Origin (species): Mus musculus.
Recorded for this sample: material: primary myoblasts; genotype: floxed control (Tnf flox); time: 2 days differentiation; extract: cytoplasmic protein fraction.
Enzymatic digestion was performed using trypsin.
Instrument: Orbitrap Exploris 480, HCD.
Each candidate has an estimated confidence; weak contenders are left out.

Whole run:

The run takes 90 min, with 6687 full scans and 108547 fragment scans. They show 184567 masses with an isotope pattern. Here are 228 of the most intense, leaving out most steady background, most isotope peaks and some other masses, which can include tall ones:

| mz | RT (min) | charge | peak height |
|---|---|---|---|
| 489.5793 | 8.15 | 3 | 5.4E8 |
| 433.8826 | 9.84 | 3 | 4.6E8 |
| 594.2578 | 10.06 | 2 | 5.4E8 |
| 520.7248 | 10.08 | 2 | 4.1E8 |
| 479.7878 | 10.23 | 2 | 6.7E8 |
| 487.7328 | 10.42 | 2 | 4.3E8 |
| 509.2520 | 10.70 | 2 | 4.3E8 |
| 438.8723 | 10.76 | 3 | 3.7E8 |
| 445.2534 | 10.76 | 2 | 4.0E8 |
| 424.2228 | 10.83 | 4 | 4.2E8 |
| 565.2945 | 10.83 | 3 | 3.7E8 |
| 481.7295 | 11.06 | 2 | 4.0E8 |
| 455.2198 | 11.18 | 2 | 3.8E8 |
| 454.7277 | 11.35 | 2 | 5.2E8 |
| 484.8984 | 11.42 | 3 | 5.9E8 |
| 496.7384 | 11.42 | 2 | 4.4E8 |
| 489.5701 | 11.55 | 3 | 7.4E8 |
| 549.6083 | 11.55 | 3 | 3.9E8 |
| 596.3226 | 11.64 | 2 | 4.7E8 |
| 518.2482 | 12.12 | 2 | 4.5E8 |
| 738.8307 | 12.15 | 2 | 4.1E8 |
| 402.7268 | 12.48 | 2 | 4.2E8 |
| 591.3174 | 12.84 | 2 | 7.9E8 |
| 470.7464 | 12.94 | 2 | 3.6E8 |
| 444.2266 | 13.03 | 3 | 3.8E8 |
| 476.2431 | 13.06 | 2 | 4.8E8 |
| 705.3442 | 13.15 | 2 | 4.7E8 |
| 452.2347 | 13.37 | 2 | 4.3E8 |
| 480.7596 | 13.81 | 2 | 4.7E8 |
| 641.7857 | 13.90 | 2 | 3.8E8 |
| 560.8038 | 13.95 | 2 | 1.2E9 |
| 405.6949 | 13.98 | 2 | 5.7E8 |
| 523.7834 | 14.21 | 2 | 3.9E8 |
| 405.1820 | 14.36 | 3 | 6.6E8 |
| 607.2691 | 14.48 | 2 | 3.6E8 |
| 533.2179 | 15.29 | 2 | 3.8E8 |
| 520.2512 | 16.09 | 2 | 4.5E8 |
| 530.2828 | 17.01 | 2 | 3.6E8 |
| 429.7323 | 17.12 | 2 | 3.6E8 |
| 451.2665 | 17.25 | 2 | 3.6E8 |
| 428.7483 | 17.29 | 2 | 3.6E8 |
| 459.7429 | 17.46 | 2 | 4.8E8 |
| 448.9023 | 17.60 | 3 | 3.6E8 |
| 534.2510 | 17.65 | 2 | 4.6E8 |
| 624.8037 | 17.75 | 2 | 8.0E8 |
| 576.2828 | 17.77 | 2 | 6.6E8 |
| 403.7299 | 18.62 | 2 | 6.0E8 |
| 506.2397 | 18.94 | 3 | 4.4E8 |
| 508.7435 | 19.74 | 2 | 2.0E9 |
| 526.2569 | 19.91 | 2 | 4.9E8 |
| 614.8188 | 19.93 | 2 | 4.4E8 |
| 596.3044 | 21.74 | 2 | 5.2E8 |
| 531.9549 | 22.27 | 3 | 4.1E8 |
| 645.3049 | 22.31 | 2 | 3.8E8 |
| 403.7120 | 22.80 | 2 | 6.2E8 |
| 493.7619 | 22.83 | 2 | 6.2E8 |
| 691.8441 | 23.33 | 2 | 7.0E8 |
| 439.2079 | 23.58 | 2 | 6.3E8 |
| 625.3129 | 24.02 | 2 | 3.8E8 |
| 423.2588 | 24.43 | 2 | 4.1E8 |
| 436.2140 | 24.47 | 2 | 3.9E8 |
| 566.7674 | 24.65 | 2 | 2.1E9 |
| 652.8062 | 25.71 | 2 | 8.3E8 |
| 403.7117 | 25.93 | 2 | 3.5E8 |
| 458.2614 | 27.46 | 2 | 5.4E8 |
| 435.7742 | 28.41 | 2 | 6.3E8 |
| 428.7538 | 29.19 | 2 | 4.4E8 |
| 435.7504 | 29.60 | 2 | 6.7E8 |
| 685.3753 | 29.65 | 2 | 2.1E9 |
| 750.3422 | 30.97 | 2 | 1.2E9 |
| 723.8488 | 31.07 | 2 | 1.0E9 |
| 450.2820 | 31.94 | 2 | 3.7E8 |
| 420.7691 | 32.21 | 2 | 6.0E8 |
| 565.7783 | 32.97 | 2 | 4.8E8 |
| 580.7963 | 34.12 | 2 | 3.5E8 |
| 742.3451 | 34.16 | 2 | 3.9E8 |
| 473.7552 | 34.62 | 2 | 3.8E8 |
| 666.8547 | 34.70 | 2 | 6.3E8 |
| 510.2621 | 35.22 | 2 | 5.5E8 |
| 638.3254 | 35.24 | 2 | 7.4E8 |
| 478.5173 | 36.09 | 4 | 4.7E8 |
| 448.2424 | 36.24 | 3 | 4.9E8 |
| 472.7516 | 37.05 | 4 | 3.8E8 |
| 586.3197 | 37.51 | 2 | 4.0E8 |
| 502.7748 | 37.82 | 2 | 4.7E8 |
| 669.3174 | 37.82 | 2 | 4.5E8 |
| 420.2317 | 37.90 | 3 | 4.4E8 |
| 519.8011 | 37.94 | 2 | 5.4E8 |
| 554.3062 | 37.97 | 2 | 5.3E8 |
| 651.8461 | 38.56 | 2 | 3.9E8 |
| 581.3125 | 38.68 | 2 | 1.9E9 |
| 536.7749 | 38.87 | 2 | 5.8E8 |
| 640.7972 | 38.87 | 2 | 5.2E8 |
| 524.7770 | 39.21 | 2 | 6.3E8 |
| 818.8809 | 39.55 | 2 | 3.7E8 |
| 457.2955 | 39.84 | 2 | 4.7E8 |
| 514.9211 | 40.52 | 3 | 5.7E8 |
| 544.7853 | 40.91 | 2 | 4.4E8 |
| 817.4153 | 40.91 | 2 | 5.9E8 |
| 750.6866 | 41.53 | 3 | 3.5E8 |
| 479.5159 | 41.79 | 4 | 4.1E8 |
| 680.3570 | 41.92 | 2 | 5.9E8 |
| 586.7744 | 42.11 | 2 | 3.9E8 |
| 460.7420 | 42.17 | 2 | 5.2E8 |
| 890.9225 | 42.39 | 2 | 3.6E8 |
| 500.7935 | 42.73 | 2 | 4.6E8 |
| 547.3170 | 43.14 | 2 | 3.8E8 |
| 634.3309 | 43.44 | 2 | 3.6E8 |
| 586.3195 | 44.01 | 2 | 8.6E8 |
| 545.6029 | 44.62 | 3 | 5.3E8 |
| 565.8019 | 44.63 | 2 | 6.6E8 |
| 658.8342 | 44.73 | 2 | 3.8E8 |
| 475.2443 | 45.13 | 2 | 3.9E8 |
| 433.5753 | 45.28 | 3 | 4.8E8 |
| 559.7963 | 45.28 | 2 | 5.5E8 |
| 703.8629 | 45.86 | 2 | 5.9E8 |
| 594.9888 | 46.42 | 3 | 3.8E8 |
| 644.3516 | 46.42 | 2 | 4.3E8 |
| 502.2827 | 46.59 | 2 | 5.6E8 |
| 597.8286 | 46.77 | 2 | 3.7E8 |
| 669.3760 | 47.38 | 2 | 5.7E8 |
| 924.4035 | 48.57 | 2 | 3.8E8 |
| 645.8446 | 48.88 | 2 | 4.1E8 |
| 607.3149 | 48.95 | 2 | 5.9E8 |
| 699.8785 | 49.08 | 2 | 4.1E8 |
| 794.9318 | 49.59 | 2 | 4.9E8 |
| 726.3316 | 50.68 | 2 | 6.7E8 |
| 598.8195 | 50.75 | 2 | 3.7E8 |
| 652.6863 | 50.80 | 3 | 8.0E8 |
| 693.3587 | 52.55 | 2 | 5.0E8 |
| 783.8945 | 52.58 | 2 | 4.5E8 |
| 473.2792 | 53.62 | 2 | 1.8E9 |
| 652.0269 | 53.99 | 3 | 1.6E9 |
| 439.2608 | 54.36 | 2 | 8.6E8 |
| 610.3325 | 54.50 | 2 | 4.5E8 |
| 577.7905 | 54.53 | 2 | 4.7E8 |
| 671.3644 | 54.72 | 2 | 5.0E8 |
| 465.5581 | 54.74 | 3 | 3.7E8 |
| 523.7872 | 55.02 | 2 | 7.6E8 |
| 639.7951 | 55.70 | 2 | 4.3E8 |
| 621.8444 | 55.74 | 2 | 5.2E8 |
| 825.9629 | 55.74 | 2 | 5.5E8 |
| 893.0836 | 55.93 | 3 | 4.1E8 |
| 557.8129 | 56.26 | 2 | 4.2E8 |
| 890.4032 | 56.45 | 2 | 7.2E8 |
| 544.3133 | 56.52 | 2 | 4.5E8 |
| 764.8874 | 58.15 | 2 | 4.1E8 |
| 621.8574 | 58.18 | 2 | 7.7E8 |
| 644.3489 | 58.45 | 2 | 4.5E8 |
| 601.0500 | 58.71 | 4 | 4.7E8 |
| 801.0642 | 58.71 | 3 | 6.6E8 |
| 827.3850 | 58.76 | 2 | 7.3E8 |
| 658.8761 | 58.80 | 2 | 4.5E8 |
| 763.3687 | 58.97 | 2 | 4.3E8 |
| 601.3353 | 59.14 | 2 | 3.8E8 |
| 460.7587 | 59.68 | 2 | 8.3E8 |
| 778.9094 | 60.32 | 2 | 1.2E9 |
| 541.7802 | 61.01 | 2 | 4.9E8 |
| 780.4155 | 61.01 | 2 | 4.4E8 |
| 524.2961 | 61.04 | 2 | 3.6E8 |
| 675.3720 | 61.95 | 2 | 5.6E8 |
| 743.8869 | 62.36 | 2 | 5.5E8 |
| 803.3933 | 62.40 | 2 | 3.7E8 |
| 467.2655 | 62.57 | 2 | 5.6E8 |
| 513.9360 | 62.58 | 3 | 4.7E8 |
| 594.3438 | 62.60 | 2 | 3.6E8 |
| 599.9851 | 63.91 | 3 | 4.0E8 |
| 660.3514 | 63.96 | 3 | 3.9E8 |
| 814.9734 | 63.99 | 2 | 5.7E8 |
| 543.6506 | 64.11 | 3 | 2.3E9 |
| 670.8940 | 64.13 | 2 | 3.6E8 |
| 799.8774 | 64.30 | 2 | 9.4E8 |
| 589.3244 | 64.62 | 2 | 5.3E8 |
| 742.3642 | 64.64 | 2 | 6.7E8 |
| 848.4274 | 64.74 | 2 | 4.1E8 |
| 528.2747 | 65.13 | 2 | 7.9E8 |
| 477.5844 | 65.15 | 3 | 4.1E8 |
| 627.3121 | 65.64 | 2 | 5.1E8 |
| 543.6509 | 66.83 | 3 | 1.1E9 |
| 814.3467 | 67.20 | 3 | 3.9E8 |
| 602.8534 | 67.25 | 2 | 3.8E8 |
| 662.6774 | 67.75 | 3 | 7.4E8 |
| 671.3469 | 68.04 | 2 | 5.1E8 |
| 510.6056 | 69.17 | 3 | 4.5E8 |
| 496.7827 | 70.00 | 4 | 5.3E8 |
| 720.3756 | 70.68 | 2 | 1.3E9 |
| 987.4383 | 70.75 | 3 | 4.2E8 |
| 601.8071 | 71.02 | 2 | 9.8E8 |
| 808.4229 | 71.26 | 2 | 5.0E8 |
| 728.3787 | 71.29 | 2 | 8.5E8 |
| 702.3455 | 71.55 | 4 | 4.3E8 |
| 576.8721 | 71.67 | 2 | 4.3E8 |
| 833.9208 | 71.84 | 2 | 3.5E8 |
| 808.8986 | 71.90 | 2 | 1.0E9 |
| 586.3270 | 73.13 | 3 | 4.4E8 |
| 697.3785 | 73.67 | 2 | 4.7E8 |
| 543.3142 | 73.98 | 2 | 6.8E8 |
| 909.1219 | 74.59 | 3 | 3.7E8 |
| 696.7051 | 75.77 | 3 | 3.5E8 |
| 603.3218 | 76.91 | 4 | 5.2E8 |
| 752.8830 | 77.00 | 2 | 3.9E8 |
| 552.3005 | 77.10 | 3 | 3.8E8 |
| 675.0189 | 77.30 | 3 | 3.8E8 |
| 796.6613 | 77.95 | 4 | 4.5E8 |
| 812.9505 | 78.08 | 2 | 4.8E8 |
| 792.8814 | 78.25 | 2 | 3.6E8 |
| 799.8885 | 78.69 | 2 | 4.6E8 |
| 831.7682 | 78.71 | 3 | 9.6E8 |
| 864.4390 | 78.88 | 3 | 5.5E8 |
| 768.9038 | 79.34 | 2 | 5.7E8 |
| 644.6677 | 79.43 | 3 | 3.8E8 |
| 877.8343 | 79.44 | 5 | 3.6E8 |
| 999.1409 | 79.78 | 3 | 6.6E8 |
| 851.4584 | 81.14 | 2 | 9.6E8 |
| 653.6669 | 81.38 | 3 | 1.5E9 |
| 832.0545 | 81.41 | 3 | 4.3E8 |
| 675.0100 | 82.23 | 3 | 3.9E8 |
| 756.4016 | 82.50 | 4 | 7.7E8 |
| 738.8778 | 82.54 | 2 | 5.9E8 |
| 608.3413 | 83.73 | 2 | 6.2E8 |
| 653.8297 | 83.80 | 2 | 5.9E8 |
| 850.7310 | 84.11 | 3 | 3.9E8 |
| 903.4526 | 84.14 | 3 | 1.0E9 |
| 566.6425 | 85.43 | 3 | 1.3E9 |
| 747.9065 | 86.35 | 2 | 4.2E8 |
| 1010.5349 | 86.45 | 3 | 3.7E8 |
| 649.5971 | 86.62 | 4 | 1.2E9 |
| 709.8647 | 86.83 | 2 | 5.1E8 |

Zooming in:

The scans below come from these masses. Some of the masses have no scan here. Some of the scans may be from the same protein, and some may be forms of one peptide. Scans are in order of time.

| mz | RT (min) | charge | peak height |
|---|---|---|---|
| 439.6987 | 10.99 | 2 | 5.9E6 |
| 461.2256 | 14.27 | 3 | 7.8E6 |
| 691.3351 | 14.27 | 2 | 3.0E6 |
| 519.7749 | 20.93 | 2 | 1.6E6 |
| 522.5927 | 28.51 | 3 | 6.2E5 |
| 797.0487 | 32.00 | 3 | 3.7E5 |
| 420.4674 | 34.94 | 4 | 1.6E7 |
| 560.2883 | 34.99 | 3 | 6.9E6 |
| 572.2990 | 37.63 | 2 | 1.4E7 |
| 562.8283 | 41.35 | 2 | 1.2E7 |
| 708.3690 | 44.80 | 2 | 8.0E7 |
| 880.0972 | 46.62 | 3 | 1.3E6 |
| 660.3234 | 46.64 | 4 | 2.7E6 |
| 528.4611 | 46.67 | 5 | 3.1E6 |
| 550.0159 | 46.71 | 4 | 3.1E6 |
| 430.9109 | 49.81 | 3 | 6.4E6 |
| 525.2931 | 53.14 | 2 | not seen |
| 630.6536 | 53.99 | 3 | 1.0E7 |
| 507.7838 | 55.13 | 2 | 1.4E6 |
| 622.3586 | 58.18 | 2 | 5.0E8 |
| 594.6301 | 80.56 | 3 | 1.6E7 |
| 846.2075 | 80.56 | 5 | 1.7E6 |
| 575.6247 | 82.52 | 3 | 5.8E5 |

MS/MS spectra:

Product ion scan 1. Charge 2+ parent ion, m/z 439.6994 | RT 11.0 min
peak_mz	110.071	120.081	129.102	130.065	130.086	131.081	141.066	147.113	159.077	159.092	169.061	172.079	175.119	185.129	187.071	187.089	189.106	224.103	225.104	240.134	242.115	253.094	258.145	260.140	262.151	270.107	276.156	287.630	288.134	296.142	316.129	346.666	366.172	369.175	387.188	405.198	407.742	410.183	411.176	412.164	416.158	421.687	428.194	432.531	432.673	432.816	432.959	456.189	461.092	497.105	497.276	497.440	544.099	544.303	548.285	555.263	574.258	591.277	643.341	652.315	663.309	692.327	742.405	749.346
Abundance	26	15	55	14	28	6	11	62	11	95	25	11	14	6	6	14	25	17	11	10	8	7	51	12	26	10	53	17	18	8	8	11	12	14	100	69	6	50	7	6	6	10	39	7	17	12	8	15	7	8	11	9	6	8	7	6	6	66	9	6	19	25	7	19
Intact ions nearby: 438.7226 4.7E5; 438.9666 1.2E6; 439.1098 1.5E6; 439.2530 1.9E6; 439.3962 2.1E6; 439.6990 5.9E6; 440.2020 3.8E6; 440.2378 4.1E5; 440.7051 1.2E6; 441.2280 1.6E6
Proposed peptide: EGTWEEK (high)
Protein: GDP-fucose protein O-fucosyltransferase 2 (Pofut2, Q8VHI3)
Peak labels:
147.113 → y1
276.156 → y2
405.198 → y3
591.277 → y4
296.142 → y4^2+
692.327 → y5
346.666 → y5^2+
749.346 → y6
187.071 → b2
129.102 → y1-18
130.086 → y1-17
258.145 → y2-18
387.188 → y3-18
287.630 → y4-17^2+
366.172 → y6-18^2+
169.061 → b2-18
270.107 → b3-18
456.189 → b4-18
159.077 → a2
260.140 → internal TW-28
288.134 → internal TW
316.129 → internal WE
159.092 → Imm-W

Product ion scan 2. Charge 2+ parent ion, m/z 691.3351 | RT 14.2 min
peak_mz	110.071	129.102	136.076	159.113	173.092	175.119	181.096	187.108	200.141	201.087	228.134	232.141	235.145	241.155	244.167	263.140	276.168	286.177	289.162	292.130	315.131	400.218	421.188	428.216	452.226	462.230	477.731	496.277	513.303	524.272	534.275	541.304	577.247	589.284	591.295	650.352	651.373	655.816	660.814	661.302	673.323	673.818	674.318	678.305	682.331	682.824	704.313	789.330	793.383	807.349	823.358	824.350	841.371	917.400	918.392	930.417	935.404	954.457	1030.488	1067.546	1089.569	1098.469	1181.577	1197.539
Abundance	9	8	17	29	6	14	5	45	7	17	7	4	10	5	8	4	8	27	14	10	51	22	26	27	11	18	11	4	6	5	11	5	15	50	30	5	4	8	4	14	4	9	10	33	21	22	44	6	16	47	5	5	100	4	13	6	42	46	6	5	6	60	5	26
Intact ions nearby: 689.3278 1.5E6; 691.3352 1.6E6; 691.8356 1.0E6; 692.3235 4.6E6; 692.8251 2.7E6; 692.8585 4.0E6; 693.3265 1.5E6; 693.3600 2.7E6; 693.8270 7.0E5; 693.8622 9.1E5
Proposed peptide: AENLLHDHYGGR (high)
Protein: GDP-fucose protein O-fucosyltransferase 2 (Pofut2, Q8VHI3)
Peak labels:
175.119 → y1
232.141 → y2
289.162 → y3
452.226 → y4
589.284 → y5
704.313 → y6
841.371 → y7
421.188 → y7^2+
954.457 → y8
477.731 → y8^2+
1067.546 → y9
534.275 → y9^2+
1181.577 → y10
591.295 → y10^2+
655.816 → y11^2+
201.087 → b2
315.131 → b3
428.216 → b4
541.304 → b5
793.383 → b7
823.358 → y7-18
824.350 → y7-17
524.272 → b5-17
173.092 → a2
400.218 → a4
513.303 → a5
682.331 → prec-18^2+
682.824 → prec-17^2+
200.141 → internal NL-28
228.134 → internal NL
110.071 → Imm-H
136.076 → Imm-Y

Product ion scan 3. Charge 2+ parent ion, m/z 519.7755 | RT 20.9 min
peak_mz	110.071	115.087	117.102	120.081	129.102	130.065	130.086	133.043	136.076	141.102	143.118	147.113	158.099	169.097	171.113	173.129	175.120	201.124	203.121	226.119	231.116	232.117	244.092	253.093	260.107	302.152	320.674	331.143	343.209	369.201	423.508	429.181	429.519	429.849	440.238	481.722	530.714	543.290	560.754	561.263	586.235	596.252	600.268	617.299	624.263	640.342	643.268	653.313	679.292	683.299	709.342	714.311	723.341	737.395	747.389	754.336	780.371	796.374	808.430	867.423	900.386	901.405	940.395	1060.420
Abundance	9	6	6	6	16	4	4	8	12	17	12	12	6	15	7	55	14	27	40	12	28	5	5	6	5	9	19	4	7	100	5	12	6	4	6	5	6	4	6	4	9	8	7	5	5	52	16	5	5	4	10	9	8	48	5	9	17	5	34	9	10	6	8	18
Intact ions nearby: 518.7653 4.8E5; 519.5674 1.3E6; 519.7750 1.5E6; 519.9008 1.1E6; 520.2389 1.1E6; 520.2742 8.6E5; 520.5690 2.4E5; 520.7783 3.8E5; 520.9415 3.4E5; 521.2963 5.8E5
Proposed peptide: MVAPPAEPAR (high)
Protein: LIM domain-binding protein 1 (Ldb1, P70662)
Peak labels:
175.120 → y1
343.209 → y3
543.290 → y5
640.342 → y6
320.674 → y6^2+
737.395 → y7
369.201 → y7^2+
808.430 → y8
231.116 → b2
302.152 → b3
203.121 → a2
141.102 → internal AP-28
143.118 → internal VA-28
169.097 → internal AP
171.113 → internal VA
Probably mixed in: SIAPQC(+57.02)WNC(+57.02)GHAR (3+, m/z 519.57): b2 201.124, y4 440.238, y5 600.268, y6 714.311, y7 900.386, y8 1060.420

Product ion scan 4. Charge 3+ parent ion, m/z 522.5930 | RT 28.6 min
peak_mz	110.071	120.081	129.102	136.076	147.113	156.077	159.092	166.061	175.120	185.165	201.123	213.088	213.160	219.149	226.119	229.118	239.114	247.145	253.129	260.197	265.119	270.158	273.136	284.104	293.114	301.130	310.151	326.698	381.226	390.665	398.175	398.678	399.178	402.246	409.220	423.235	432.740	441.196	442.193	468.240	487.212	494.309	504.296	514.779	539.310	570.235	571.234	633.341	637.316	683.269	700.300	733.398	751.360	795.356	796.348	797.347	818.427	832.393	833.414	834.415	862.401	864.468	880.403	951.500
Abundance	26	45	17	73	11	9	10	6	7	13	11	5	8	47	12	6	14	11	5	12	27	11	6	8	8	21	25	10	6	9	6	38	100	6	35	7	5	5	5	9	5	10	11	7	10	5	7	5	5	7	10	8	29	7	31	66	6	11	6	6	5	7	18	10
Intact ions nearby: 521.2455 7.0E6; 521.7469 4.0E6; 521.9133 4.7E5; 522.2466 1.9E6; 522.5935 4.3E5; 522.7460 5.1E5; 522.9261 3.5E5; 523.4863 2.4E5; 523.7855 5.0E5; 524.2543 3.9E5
Proposed peptide: YHWQSPDIHQVR (fairly high)
Protein: GDP-fucose protein O-fucosyltransferase 2 (Pofut2, Q8VHI3)
Peak labels:
175.120 → y1
402.246 → y3
539.310 → y4
270.158 → y4^2+
326.698 → y5^2+
864.468 → y7
432.740 → y7^2+
951.500 → y8
468.240 → y11^3+
301.130 → b2
487.212 → b3
273.136 → a2
110.071 → Imm-H
136.076 → Imm-Y
159.092 → Imm-W

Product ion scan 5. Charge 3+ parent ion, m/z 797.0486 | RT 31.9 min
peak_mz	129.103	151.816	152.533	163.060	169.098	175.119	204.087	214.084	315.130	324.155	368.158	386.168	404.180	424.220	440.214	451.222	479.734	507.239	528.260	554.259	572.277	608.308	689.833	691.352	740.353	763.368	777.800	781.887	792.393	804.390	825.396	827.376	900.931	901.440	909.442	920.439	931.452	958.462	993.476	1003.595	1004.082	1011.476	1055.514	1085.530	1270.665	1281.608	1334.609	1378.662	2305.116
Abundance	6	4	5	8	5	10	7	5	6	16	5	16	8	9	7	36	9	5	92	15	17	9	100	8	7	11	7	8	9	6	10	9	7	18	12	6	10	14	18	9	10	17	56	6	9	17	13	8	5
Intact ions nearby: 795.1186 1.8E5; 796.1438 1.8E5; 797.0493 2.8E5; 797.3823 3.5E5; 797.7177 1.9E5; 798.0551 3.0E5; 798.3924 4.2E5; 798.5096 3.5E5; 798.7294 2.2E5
Proposed peptide: SSGTAPAPASPSPPEPGPGGEAESVR (fairly high)
Protein: Spastin (Spast, Q9QYY8)
Peak labels:
175.119 → y1
804.390 → y8
901.440 → y9
451.222 → y9^2+
958.462 → y10
479.734 → y10^2+
1055.514 → y11
528.260 → y11^2+
1281.608 → y13
1378.662 → y14
689.833 → y14^2+
781.887 → y16^2+
825.396 → y17^2+
909.442 → y19^2+
993.476 → y21^2+
404.180 → b5
572.277 → b7
740.353 → b9
827.376 → b10
1011.476 → b12
1334.609 → b15
900.931 → y19-17^2+
214.084 → b3-18
315.130 → b4-18
386.168 → b5-18
554.259 → b7-18
169.098 → internal AP
324.155 → internal PPE
424.220 → internal PAPAS
440.214 → internal PASPS

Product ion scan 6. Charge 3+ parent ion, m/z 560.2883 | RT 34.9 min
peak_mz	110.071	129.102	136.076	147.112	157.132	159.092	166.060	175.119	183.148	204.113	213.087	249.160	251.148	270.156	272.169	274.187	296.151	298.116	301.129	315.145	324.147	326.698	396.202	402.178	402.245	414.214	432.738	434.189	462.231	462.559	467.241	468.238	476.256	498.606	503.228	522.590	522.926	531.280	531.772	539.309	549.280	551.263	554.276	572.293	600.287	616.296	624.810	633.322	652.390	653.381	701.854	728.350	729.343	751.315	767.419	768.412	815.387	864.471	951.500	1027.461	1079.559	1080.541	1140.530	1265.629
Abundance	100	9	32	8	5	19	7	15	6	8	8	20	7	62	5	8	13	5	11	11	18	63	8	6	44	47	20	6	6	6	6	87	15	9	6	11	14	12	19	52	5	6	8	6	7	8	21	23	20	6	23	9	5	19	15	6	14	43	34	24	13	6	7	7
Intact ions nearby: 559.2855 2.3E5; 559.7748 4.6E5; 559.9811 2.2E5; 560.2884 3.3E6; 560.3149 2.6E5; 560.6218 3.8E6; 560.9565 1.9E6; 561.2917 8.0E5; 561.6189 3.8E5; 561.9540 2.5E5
Against scan 4, the neutral mass is about 113.09 Da heavier. Shared peaks include that scan's y3, y4, y4^2+, y5^2+, y7, y7^2+, y8 and y11^3+. Shifted by that mass: scan 4's b2 to 414.214 (b3 here), b3 to 600.287 (b4 here).
Proposed peptide: LYHWQSPDIHQVR (high)
Protein: GDP-fucose protein O-fucosyltransferase 2 (Pofut2, Q8VHI3)
Peak labels:
175.119 → y1
274.187 → y2
402.245 → y3
539.309 → y4
270.156 → y4^2+
652.390 → y5
326.698 → y5^2+
767.419 → y6
864.471 → y7
432.738 → y7^2+
951.500 → y8
476.256 → y8^2+
1079.559 → y9
1265.629 → y10
633.322 → y10^2+
701.854 → y11^2+
468.238 → y11^3+
522.590 → y12^3+
414.214 → b3
600.287 → b4
728.350 → b5
815.387 → b6
1027.461 → b8
531.280 → y9-18^2+
531.772 → y9-17^2+
624.810 → y10-17^2+
396.202 → b3-18
249.160 → a2
572.293 → a4
554.276 → prec-18^3+
213.087 → internal PD
251.148 → internal IH
296.151 → internal HW-28
301.129 → internal YH
315.145 → internal WQ
324.147 → internal HW
402.178 → internal WQS
110.071 → Imm-H
136.076 → Imm-Y
159.092 → Imm-W
522.926 → y12^3+ 13C

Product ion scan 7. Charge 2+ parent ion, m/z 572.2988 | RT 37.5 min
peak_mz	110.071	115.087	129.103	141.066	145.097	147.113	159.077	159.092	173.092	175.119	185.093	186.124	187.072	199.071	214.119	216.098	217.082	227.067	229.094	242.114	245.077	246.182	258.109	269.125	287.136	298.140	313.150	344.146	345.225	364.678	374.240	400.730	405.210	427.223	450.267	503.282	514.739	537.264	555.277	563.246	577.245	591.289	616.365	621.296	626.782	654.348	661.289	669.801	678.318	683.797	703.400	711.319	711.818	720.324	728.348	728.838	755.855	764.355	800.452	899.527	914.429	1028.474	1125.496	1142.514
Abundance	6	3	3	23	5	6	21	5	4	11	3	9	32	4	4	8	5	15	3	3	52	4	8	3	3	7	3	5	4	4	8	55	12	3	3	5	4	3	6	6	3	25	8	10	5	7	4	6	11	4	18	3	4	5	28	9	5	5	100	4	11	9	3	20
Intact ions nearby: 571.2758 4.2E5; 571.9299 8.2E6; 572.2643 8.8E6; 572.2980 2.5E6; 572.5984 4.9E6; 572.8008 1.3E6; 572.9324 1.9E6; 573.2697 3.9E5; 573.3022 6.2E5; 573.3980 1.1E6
Proposed peptide: EDVPSLEGAVK (high)
Protein: GDP-fucose protein O-fucosyltransferase 2 (Pofut2, Q8VHI3)
Peak labels:
147.113 → y1
246.182 → y2
374.240 → y4
503.282 → y5
616.365 → y6
703.400 → y7
800.452 → y8
400.730 → y8^2+
899.527 → y9
450.267 → y9^2+
245.077 → b2
344.146 → b3
129.103 → y1-18
227.067 → b2-18
217.082 → a2
185.093 → internal PS
555.277 → internal PSLEGA
Probably mixed in: ADATNVNNWHWTER (3+, m/z 571.93): y1 175.119, b2 187.072, b3 258.109, y3 405.210, y4 591.289, y5 728.348, y6 914.429, y7 1028.474, y8 1142.514

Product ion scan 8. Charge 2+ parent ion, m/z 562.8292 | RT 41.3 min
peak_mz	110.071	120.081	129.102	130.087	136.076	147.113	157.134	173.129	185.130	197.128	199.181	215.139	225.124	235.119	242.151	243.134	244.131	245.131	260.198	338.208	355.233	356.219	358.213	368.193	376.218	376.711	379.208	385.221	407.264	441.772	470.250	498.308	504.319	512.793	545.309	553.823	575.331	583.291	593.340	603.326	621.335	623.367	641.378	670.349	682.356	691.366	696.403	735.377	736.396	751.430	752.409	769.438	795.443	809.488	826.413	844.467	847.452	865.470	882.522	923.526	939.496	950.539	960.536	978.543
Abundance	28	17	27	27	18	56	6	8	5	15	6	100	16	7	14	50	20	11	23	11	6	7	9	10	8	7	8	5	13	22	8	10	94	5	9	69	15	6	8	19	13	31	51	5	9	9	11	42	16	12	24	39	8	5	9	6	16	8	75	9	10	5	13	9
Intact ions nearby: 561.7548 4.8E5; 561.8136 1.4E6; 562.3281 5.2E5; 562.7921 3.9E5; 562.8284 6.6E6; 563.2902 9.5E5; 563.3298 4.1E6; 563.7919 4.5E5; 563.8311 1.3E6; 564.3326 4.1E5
Proposed peptide: ELLQHPFLK (high)
Protein: Serine/threonine-protein kinase PAK 2 (Pak2, Q8CIN4) (or a close relative)
Peak labels:
147.113 → y1
260.198 → y2
407.264 → y3
504.319 → y4
641.378 → y5
769.438 → y6
385.221 → y6^2+
882.522 → y7
498.308 → y8^2+
243.134 → b2
356.219 → b3
621.335 → b5
978.543 → b8
129.102 → y1-18
130.087 → y1-17
752.409 → y6-17
376.711 → y6-17^2+
225.124 → b2-18
338.208 → b3-18
603.326 → b5-18
847.452 → b7-18
960.536 → b8-18
215.139 → a2
593.340 → a5
553.823 → prec-18^2+
235.119 → internal HP
242.151 → internal LQ
245.131 → internal PF
355.233 → internal LLQ
358.213 → internal PFL
379.208 → internal LQH
110.071 → Imm-H
120.081 → Imm-F

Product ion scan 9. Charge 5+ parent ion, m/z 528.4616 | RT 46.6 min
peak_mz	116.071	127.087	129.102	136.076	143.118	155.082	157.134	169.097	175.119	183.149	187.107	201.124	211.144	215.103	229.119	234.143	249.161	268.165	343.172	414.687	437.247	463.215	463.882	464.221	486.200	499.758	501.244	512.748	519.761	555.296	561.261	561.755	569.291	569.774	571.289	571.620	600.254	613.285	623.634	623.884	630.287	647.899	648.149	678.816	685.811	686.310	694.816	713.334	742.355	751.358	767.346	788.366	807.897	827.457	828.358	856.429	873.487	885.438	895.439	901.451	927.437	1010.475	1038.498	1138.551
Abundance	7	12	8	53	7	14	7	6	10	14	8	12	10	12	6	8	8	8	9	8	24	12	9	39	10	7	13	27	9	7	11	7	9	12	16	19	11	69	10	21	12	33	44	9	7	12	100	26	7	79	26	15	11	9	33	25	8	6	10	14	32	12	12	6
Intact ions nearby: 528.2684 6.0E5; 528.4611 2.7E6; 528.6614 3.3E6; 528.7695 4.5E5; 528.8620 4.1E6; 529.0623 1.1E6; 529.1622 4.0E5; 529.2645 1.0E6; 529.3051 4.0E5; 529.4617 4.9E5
Proposed peptide: VDARPC(+57.02)IDPLLYSQDKHEYYR (high)
Protein: GDP-fucose protein O-fucosyltransferase 2 (Pofut2, Q8VHI3)
Peak labels:
175.119 → y1
501.244 → y3
630.287 → y4
767.346 → y5
895.439 → y6
1010.475 → y7
569.774 → y8^2+
613.285 → y9^2+
694.816 → y10^2+
751.358 → y11^2+
807.897 → y12^2+
856.429 → y13^2+
571.289 → y13^3+
215.103 → b2
927.437 → b8
464.221 → b8^2+
512.748 → b9^2+
569.291 → b10^2+
561.261 → y8-17^2+
685.811 → y10-18^2+
686.310 → y10-17^2+
742.355 → b13-17^2+
187.107 → a2
183.149 → internal PL-28
201.124 → internal ID-28
211.144 → internal PL
229.119 → internal ID
343.172 → internal DAR
486.200 → internal PC(+57.02)ID
136.076 → Imm-Y
571.620 → y13^3+ 13C

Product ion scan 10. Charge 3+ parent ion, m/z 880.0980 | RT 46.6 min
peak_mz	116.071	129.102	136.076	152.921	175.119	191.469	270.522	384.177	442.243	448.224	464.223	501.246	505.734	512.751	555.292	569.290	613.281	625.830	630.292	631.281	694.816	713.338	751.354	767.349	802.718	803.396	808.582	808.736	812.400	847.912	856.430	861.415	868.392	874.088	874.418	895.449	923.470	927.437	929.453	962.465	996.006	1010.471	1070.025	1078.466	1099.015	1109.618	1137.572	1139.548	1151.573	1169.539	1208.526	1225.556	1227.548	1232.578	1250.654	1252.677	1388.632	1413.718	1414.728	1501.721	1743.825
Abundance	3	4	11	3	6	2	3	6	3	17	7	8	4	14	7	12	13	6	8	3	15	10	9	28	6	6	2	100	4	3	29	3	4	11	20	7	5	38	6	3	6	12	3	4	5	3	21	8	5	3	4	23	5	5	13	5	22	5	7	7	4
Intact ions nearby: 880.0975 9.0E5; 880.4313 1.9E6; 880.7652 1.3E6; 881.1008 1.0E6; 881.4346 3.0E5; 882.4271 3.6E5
The same neutral mass as scan 9, at another charge and at about the same time. Shared peaks include that scan's y4, y5, y6, y7, y9^2+, y10^2+, y11^2+ and y13^2+.
Proposed peptide: VDARPC(+57.02)IDPLLYSQDKHEYYR (high)
Protein: GDP-fucose protein O-fucosyltransferase 2 (Pofut2, Q8VHI3)
Peak labels:
175.119 → y1
501.246 → y3
630.292 → y4
767.349 → y5
384.177 → y5^2+
895.449 → y6
448.224 → y6^2+
1010.471 → y7
505.734 → y7^2+
1225.556 → y9
613.281 → y9^2+
1388.632 → y10
694.816 → y10^2+
1501.721 → y11
751.354 → y11^2+
856.430 → y13^2+
1099.015 → y17^2+
808.736 → y19^3+
442.243 → b4
812.400 → b7
927.437 → b8
464.223 → b8^2+
512.751 → b9^2+
1137.572 → b10
569.290 → b10^2+
1250.654 → b11
625.830 → b11^2+
1413.718 → b12
1743.825 → b15
1232.578 → b20^2+
1208.526 → y9-17
847.912 → y13-17^2+
996.006 → b17-18^2+
874.088 → prec-18^3+
874.418 → prec-17^3+
136.076 → Imm-Y
1414.728 → b12 13C

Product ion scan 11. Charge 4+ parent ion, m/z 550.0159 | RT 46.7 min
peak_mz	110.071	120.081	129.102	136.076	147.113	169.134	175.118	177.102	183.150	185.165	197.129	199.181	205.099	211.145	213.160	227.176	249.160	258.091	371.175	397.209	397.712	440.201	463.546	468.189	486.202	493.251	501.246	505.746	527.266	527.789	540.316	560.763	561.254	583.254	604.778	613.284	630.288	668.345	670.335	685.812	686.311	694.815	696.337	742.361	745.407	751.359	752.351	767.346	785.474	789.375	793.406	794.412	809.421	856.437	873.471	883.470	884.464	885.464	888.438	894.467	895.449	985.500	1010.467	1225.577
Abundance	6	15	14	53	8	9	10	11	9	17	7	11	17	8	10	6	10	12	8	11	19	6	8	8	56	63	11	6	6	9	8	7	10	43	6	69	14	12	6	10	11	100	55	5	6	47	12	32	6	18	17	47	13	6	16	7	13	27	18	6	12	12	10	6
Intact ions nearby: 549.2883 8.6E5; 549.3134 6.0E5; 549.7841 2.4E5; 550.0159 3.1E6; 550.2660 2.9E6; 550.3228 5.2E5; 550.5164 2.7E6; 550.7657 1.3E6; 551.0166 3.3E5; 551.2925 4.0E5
Compared with scan 9, the neutral mass is about 441.24 Da lighter. The peaks in common include scan 9's y4, y5, y6, y7, y9^2+, y10^2+, y11^2+ and y13^2+. Moved by the same mass: scan 9's b8 to 486.202 (b4 here).
Proposed peptide: PC(+57.02)IDPLLYSQDKHEYYR (high)
Protein: GDP-fucose protein O-fucosyltransferase 2 (Pofut2, Q8VHI3)
Peak labels:
175.118 → y1
501.246 → y3
630.288 → y4
767.346 → y5
895.449 → y6
1010.467 → y7
613.284 → y9^2+
694.815 → y10^2+
463.546 → y10^3+
751.359 → y11^2+
856.437 → y13^2+
258.091 → b2
371.175 → b3
486.202 → b4
583.254 → b5
696.337 → b6
809.421 → b7
560.763 → y8-18^2+
561.254 → y8-17^2+
604.778 → y9-17^2+
685.812 → y10-18^2+
686.311 → y10-17^2+
742.361 → y11-18^2+
468.189 → b4-18
668.345 → a6
183.150 → internal PL-28
199.181 → internal LL-28
211.145 → internal PL
227.176 → internal LL
110.071 → Imm-H
136.076 → Imm-Y

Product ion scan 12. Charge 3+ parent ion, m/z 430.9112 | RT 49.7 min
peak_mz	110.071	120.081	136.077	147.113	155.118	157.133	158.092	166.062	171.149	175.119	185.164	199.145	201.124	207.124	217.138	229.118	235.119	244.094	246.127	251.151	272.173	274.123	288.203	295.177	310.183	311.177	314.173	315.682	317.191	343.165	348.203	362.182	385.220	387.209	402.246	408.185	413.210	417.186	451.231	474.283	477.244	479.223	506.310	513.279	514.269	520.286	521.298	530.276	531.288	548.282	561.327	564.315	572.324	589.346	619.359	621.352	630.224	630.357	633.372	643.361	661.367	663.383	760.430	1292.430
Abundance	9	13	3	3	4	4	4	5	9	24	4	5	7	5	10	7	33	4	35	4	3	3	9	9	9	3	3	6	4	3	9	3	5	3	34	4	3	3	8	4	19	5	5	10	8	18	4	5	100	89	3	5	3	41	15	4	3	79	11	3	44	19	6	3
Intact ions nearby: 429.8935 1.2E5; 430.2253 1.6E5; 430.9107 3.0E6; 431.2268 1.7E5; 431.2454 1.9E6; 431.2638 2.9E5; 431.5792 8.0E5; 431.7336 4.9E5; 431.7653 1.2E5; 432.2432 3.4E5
Proposed peptide: unidentified

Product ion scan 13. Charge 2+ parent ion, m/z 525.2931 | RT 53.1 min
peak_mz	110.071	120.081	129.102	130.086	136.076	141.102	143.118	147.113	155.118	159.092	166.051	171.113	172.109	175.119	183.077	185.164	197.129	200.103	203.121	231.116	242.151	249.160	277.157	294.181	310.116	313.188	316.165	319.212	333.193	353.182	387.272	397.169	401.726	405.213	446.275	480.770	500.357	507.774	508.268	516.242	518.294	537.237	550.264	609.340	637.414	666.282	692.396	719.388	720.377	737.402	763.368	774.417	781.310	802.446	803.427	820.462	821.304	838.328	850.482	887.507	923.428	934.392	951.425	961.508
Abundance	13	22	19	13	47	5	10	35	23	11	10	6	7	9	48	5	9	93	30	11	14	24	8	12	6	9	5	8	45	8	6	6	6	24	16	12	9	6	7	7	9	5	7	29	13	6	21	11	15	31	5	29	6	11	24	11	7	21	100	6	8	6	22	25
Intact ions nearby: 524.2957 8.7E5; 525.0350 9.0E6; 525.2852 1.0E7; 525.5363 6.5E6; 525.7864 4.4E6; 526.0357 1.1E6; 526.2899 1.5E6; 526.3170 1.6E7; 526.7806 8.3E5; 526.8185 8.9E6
Proposed peptide: AQLQYLWK (high)
Protein: Solute carrier family 66 member 3 (Slc66a3, Q8C6U2)
Peak labels:
147.113 → y1
333.193 → y2
446.275 → y3
609.340 → y4
737.402 → y5
850.482 → y6
200.103 → b2
313.188 → b3
129.102 → y1-18
130.086 → y1-17
316.165 → y2-17
720.377 → y5-17
961.508 → y7-17
183.077 → b2-17
172.109 → a2
242.151 → internal QL
249.160 → internal YL-28
277.157 → internal YL
405.213 → internal LQY
518.294 → internal LQYL
136.076 → Imm-Y
159.092 → Imm-W

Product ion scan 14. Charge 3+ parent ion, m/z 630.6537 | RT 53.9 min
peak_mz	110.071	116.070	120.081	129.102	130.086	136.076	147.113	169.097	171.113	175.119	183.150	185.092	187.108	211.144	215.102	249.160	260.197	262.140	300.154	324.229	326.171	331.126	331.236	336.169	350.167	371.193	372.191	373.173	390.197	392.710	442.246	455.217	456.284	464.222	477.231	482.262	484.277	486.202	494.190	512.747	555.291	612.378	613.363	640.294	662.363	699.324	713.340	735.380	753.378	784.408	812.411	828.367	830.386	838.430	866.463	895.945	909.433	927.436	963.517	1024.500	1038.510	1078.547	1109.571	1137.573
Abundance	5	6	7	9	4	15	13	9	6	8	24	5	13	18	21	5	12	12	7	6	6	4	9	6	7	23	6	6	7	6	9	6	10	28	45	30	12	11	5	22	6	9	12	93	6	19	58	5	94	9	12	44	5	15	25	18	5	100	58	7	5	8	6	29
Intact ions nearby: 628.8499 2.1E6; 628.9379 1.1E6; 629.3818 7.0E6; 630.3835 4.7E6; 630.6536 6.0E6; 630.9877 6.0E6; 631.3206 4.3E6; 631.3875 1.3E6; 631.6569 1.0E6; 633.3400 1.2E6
Relative to scan 9, the neutral mass is about 748.33 Da lighter. Recurring here: scan 9's b2, b8, b8^2+ and b9^2+. Moved by the same mass, divided by the ion's charge: that scan's y7 to 262.140 (y2 here), y13^2+ to 482.262 (y8^2+ here).
Proposed peptide: VDARPC(+57.02)IDPLLYSQDK (high)
Protein: GDP-fucose protein O-fucosyltransferase 2 (Pofut2, Q8VHI3)
Peak labels:
147.113 → y1
262.140 → y2
390.197 → y3
477.231 → y4
640.294 → y5
753.378 → y6
866.463 → y7
963.517 → y8
482.262 → y8^2+
1078.547 → y9
838.430 → y14^2+
895.945 → y15^2+
215.102 → b2
442.246 → b4
699.324 → b6
350.167 → b6^2+
812.411 → b7
927.436 → b8
464.222 → b8^2+
1024.500 → b9
512.747 → b9^2+
1137.573 → b10
129.102 → y1-18
130.086 → y1-17
372.191 → y3-18
373.173 → y3-17
909.433 → b8-18
455.217 → b8-18^2+
187.108 → a2
183.150 → internal PL-28
211.144 → internal PL
324.229 → internal PLL
326.171 → internal IDP
331.126 → internal SQD
486.202 → internal PC(+57.02)ID
494.190 → internal YSQD
136.076 → Imm-Y

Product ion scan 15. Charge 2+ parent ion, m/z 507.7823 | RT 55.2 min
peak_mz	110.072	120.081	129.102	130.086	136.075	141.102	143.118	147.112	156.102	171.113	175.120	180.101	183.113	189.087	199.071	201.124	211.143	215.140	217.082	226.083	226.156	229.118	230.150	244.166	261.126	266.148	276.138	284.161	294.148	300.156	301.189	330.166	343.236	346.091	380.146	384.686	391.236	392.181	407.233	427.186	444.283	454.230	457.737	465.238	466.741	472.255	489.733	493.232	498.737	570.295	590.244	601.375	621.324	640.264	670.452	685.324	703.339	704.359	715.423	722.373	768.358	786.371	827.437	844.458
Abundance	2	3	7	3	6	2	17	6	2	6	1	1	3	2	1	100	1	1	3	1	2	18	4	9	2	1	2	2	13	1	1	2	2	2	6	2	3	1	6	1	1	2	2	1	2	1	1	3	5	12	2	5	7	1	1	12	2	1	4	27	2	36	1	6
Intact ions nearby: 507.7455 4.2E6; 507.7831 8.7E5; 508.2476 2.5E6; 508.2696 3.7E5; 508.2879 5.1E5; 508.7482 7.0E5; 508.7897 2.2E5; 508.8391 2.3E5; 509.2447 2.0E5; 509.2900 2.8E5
Proposed peptide: GLENPLFPK (fairly high)
Protein: SLIT-ROBO Rho GTPase-activating protein 1 (Srgap1, Q91Z69) (or a close relative)
Peak labels:
147.112 → y1
244.166 → y2
391.236 → y3
601.375 → y5
301.189 → y5^2+
844.458 → y7
171.113 → b2
300.156 → b3
129.102 → y1-18
130.086 → y1-17
226.156 → y2-18
827.437 → y7-17
143.118 → a2
120.081 → Imm-F

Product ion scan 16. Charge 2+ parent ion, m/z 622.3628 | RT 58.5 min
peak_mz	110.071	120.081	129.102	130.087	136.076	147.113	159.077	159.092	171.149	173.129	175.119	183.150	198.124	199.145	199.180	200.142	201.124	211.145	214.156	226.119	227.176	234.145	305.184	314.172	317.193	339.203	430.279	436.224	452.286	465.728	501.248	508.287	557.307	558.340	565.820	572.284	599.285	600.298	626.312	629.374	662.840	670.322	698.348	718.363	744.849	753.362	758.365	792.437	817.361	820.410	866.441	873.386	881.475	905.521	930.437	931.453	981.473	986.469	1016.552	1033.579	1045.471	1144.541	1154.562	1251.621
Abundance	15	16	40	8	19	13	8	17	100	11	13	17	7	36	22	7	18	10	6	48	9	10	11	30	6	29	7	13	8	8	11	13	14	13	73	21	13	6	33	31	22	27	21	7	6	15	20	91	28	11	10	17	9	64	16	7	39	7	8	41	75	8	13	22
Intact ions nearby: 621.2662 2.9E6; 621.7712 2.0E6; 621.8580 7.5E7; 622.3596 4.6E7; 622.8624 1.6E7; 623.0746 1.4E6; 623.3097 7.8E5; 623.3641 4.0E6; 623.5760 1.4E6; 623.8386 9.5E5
Proposed peptide: LPQIYAQLAAR (high)
Protein: Solute carrier family 66 member 3 (Slc66a3, Q8C6U2)
Peak labels:
175.119 → y1
317.193 → y3
430.279 → y4
558.340 → y5
629.374 → y6
792.437 → y7
905.521 → y8
1033.579 → y9
565.820 → y10^2+
211.145 → b2
339.203 → b3
452.286 → b4
1016.552 → y9-17
557.307 → y10-17^2+
183.150 → a2
136.076 → Imm-Y

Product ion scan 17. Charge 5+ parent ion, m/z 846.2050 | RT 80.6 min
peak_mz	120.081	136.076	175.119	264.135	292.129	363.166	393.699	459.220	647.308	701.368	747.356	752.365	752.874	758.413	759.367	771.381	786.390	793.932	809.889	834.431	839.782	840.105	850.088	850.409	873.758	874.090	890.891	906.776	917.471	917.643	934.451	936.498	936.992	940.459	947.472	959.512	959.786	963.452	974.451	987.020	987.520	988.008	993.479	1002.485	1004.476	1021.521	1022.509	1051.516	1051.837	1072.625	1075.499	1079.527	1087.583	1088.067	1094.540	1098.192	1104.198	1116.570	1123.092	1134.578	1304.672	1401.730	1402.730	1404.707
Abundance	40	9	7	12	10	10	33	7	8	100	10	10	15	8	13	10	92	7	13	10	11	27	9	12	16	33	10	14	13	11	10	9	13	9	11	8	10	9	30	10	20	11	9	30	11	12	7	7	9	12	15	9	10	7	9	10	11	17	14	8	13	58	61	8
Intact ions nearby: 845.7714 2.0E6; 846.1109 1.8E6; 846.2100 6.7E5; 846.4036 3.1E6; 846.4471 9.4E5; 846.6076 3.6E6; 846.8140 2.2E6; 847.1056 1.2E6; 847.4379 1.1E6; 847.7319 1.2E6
Proposed peptide: EKERPEISPPSDFEHTIHVGFDAVTGEFTGMPEQWAR (fairly high)
Protein: Serine/threonine-protein kinase PAK 2 (Pak2, Q8CIN4)
Peak labels:
175.119 → y1
786.390 → y6
393.699 → y6^2+
459.220 → y7^2+
974.451 → y8
1075.499 → y9
940.459 → b16^2+
850.088 → b22^3+
873.758 → b23^3+
906.776 → b24^3+
1002.485 → b27^3+
1051.516 → b28^3+
1104.198 → b30^3+
752.365 → b6-17
120.081 → Imm-F
874.090 → b23^3+ 13C
Probably mixed in: QYASLTGTQALPPLFSLGYHQSR (3+, m/z 845.77): b2 292.129, b3 363.166, y6 747.356, y8 947.472, y9 1094.540, b11 1134.578, y11 1304.672, y12 1401.730

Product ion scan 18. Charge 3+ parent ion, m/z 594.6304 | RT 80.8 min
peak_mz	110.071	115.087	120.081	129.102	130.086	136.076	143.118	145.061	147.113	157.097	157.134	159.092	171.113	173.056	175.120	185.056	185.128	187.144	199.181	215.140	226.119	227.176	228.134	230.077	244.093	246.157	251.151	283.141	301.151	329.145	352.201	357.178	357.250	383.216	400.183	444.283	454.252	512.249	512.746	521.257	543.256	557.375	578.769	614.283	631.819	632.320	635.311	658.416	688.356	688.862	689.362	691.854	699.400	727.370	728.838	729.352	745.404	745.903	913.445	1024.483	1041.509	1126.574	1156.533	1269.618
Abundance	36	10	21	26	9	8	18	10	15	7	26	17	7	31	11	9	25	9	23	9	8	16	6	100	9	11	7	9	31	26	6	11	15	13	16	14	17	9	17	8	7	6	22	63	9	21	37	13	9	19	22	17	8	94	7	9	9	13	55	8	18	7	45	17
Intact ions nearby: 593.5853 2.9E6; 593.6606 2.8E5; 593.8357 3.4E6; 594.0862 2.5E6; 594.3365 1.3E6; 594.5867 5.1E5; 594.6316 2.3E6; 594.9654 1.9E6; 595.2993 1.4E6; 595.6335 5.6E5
Proposed peptide: DGGVAIIDQWIC(+57.02)AHAR (high)
Protein: GDP-fucose protein O-fucosyltransferase 2 (Pofut2, Q8VHI3)
Peak labels:
175.120 → y1
246.157 → y2
383.216 → y3
454.252 → y4
614.283 → y5
727.370 → y6
913.445 → y7
1041.509 → y8
521.257 → y8^2+
1156.533 → y9
578.769 → y9^2+
1269.618 → y10
635.311 → y10^2+
691.854 → y11^2+
173.056 → b2
230.077 → b3
329.145 → b4
400.183 → b5
1024.483 → y8-17
512.746 → y8-17^2+
145.061 → a2
301.151 → a4
129.102 → internal GV-28
143.118 → internal VA-28
157.097 → internal GV
157.134 → internal AI-28
171.113 → internal VA
185.128 → internal AI
199.181 → internal II-28
227.176 → internal II
228.134 → internal GVA
244.093 → internal DQ
357.178 → internal IDQ
543.256 → internal IDQW
110.071 → Imm-H
159.092 → Imm-W

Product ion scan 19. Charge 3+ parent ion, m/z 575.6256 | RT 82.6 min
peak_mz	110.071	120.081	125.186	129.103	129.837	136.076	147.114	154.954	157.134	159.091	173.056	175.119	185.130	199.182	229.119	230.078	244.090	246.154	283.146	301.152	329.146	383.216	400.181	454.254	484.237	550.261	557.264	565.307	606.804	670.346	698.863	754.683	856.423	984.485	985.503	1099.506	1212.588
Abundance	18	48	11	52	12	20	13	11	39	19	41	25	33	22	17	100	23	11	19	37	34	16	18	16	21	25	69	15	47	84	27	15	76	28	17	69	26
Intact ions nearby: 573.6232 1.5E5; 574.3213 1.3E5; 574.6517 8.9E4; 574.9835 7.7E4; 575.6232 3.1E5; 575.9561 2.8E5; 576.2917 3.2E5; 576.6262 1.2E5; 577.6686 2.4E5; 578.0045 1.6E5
Relative to scan 18, this peptide measures about 57.01 Da lighter. Shared peaks include that scan's b2, b3, b4, b5, y1, y2, y3 and y4. Shifted by that mass: scan 18's y5 to 557.264, y6 to 670.346, y7 to 856.423, y8 to 984.485, y9 to 1099.506.
Proposed peptide: DGGVAIIDQWICAHAR (high)
Protein: GDP-fucose protein O-fucosyltransferase 2 (Pofut2, Q8VHI3)
Peak labels:
175.119 → y1
246.154 → y2
383.216 → y3
454.254 → y4
557.264 → y5
670.346 → y6
856.423 → y7
984.485 → y8
1099.506 → y9
550.261 → y9^2+
1212.588 → y10
606.804 → y10^2+
698.863 → y12^2+
173.056 → b2
230.078 → b3
329.146 → b4
400.181 → b5
484.237 → y8-17^2+
301.152 → a4
157.134 → internal AI-28
185.130 → internal AI
229.119 → internal ID
110.071 → Imm-H
159.091 → Imm-W

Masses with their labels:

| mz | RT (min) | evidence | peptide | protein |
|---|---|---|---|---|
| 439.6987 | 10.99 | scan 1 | EGTWEEK | Pofut2 |
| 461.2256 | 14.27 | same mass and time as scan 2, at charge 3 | AENLLHDHYGGR | Pofut2 |
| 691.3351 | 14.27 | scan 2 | AENLLHDHYGGR | Pofut2 |
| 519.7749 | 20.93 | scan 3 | MVAPPAEPAR | Ldb1 |
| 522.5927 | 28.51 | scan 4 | YHWQSPDIHQVR | Pofut2 |
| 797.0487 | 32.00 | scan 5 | SSGTAPAPASPSPPEPGPGGEAESVR | Spast |
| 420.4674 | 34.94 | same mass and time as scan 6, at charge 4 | LYHWQSPDIHQVR | Pofut2 |
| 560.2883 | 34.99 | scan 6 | LYHWQSPDIHQVR | Pofut2 |
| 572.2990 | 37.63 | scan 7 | EDVPSLEGAVK | Pofut2 |
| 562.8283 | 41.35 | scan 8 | ELLQHPFLK | Pak2 (or a close relative) |
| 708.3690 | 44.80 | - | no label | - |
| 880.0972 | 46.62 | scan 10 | VDARPC(+57.02)IDPLLYSQDKHEYYR | Pofut2 |
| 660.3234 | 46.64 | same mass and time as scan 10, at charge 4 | VDARPC(+57.02)IDPLLYSQDKHEYYR | Pofut2 |
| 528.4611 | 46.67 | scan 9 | VDARPC(+57.02)IDPLLYSQDKHEYYR | Pofut2 |
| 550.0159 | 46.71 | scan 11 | PC(+57.02)IDPLLYSQDKHEYYR | Pofut2 |
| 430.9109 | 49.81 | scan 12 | no label | - |
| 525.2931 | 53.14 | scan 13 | AQLQYLWK | Slc66a3 |
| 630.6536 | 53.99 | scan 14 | VDARPC(+57.02)IDPLLYSQDK | Pofut2 |
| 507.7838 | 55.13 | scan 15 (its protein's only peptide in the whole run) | GLENPLFPK | Srgap1 (or a close relative) (rests on one peptide) |
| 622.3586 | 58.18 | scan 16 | LPQIYAQLAAR | Slc66a3 |
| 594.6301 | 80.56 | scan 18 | DGGVAIIDQWIC(+57.02)AHAR | Pofut2 |
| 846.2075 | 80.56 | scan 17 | EKERPEISPPSDFEHTIHVGFDAVTGEFTGMPEQWAR | Pak2 |
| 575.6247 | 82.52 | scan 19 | DGGVAIIDQWICAHAR | Pofut2 |

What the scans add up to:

- Scans 1, 2, 4, 6, 7, 9, 10, 11, 14, 18 and 19: 9 peptides of GDP-fucose protein O-fucosyltransferase 2 (Pofut2, Q8VHI3). These scans cover residues 89-101, 149-176, 220-231, 304-314 and 364-379 of its 429 residues.
- Scans 8 and 17: 2 peptides of Serine/threonine-protein kinase PAK 2 (Pak2, Q8CIN4). These scans cover residues 68-104 and 493-501 of its 524 residues. 1 of the peptides could also come from a close relative.
- Scans 13 and 16: 2 peptides of Solute carrier family 66 member 3 (Slc66a3, Q8C6U2). These scans cover residues 22-32 and 131-138 of its 202 residues.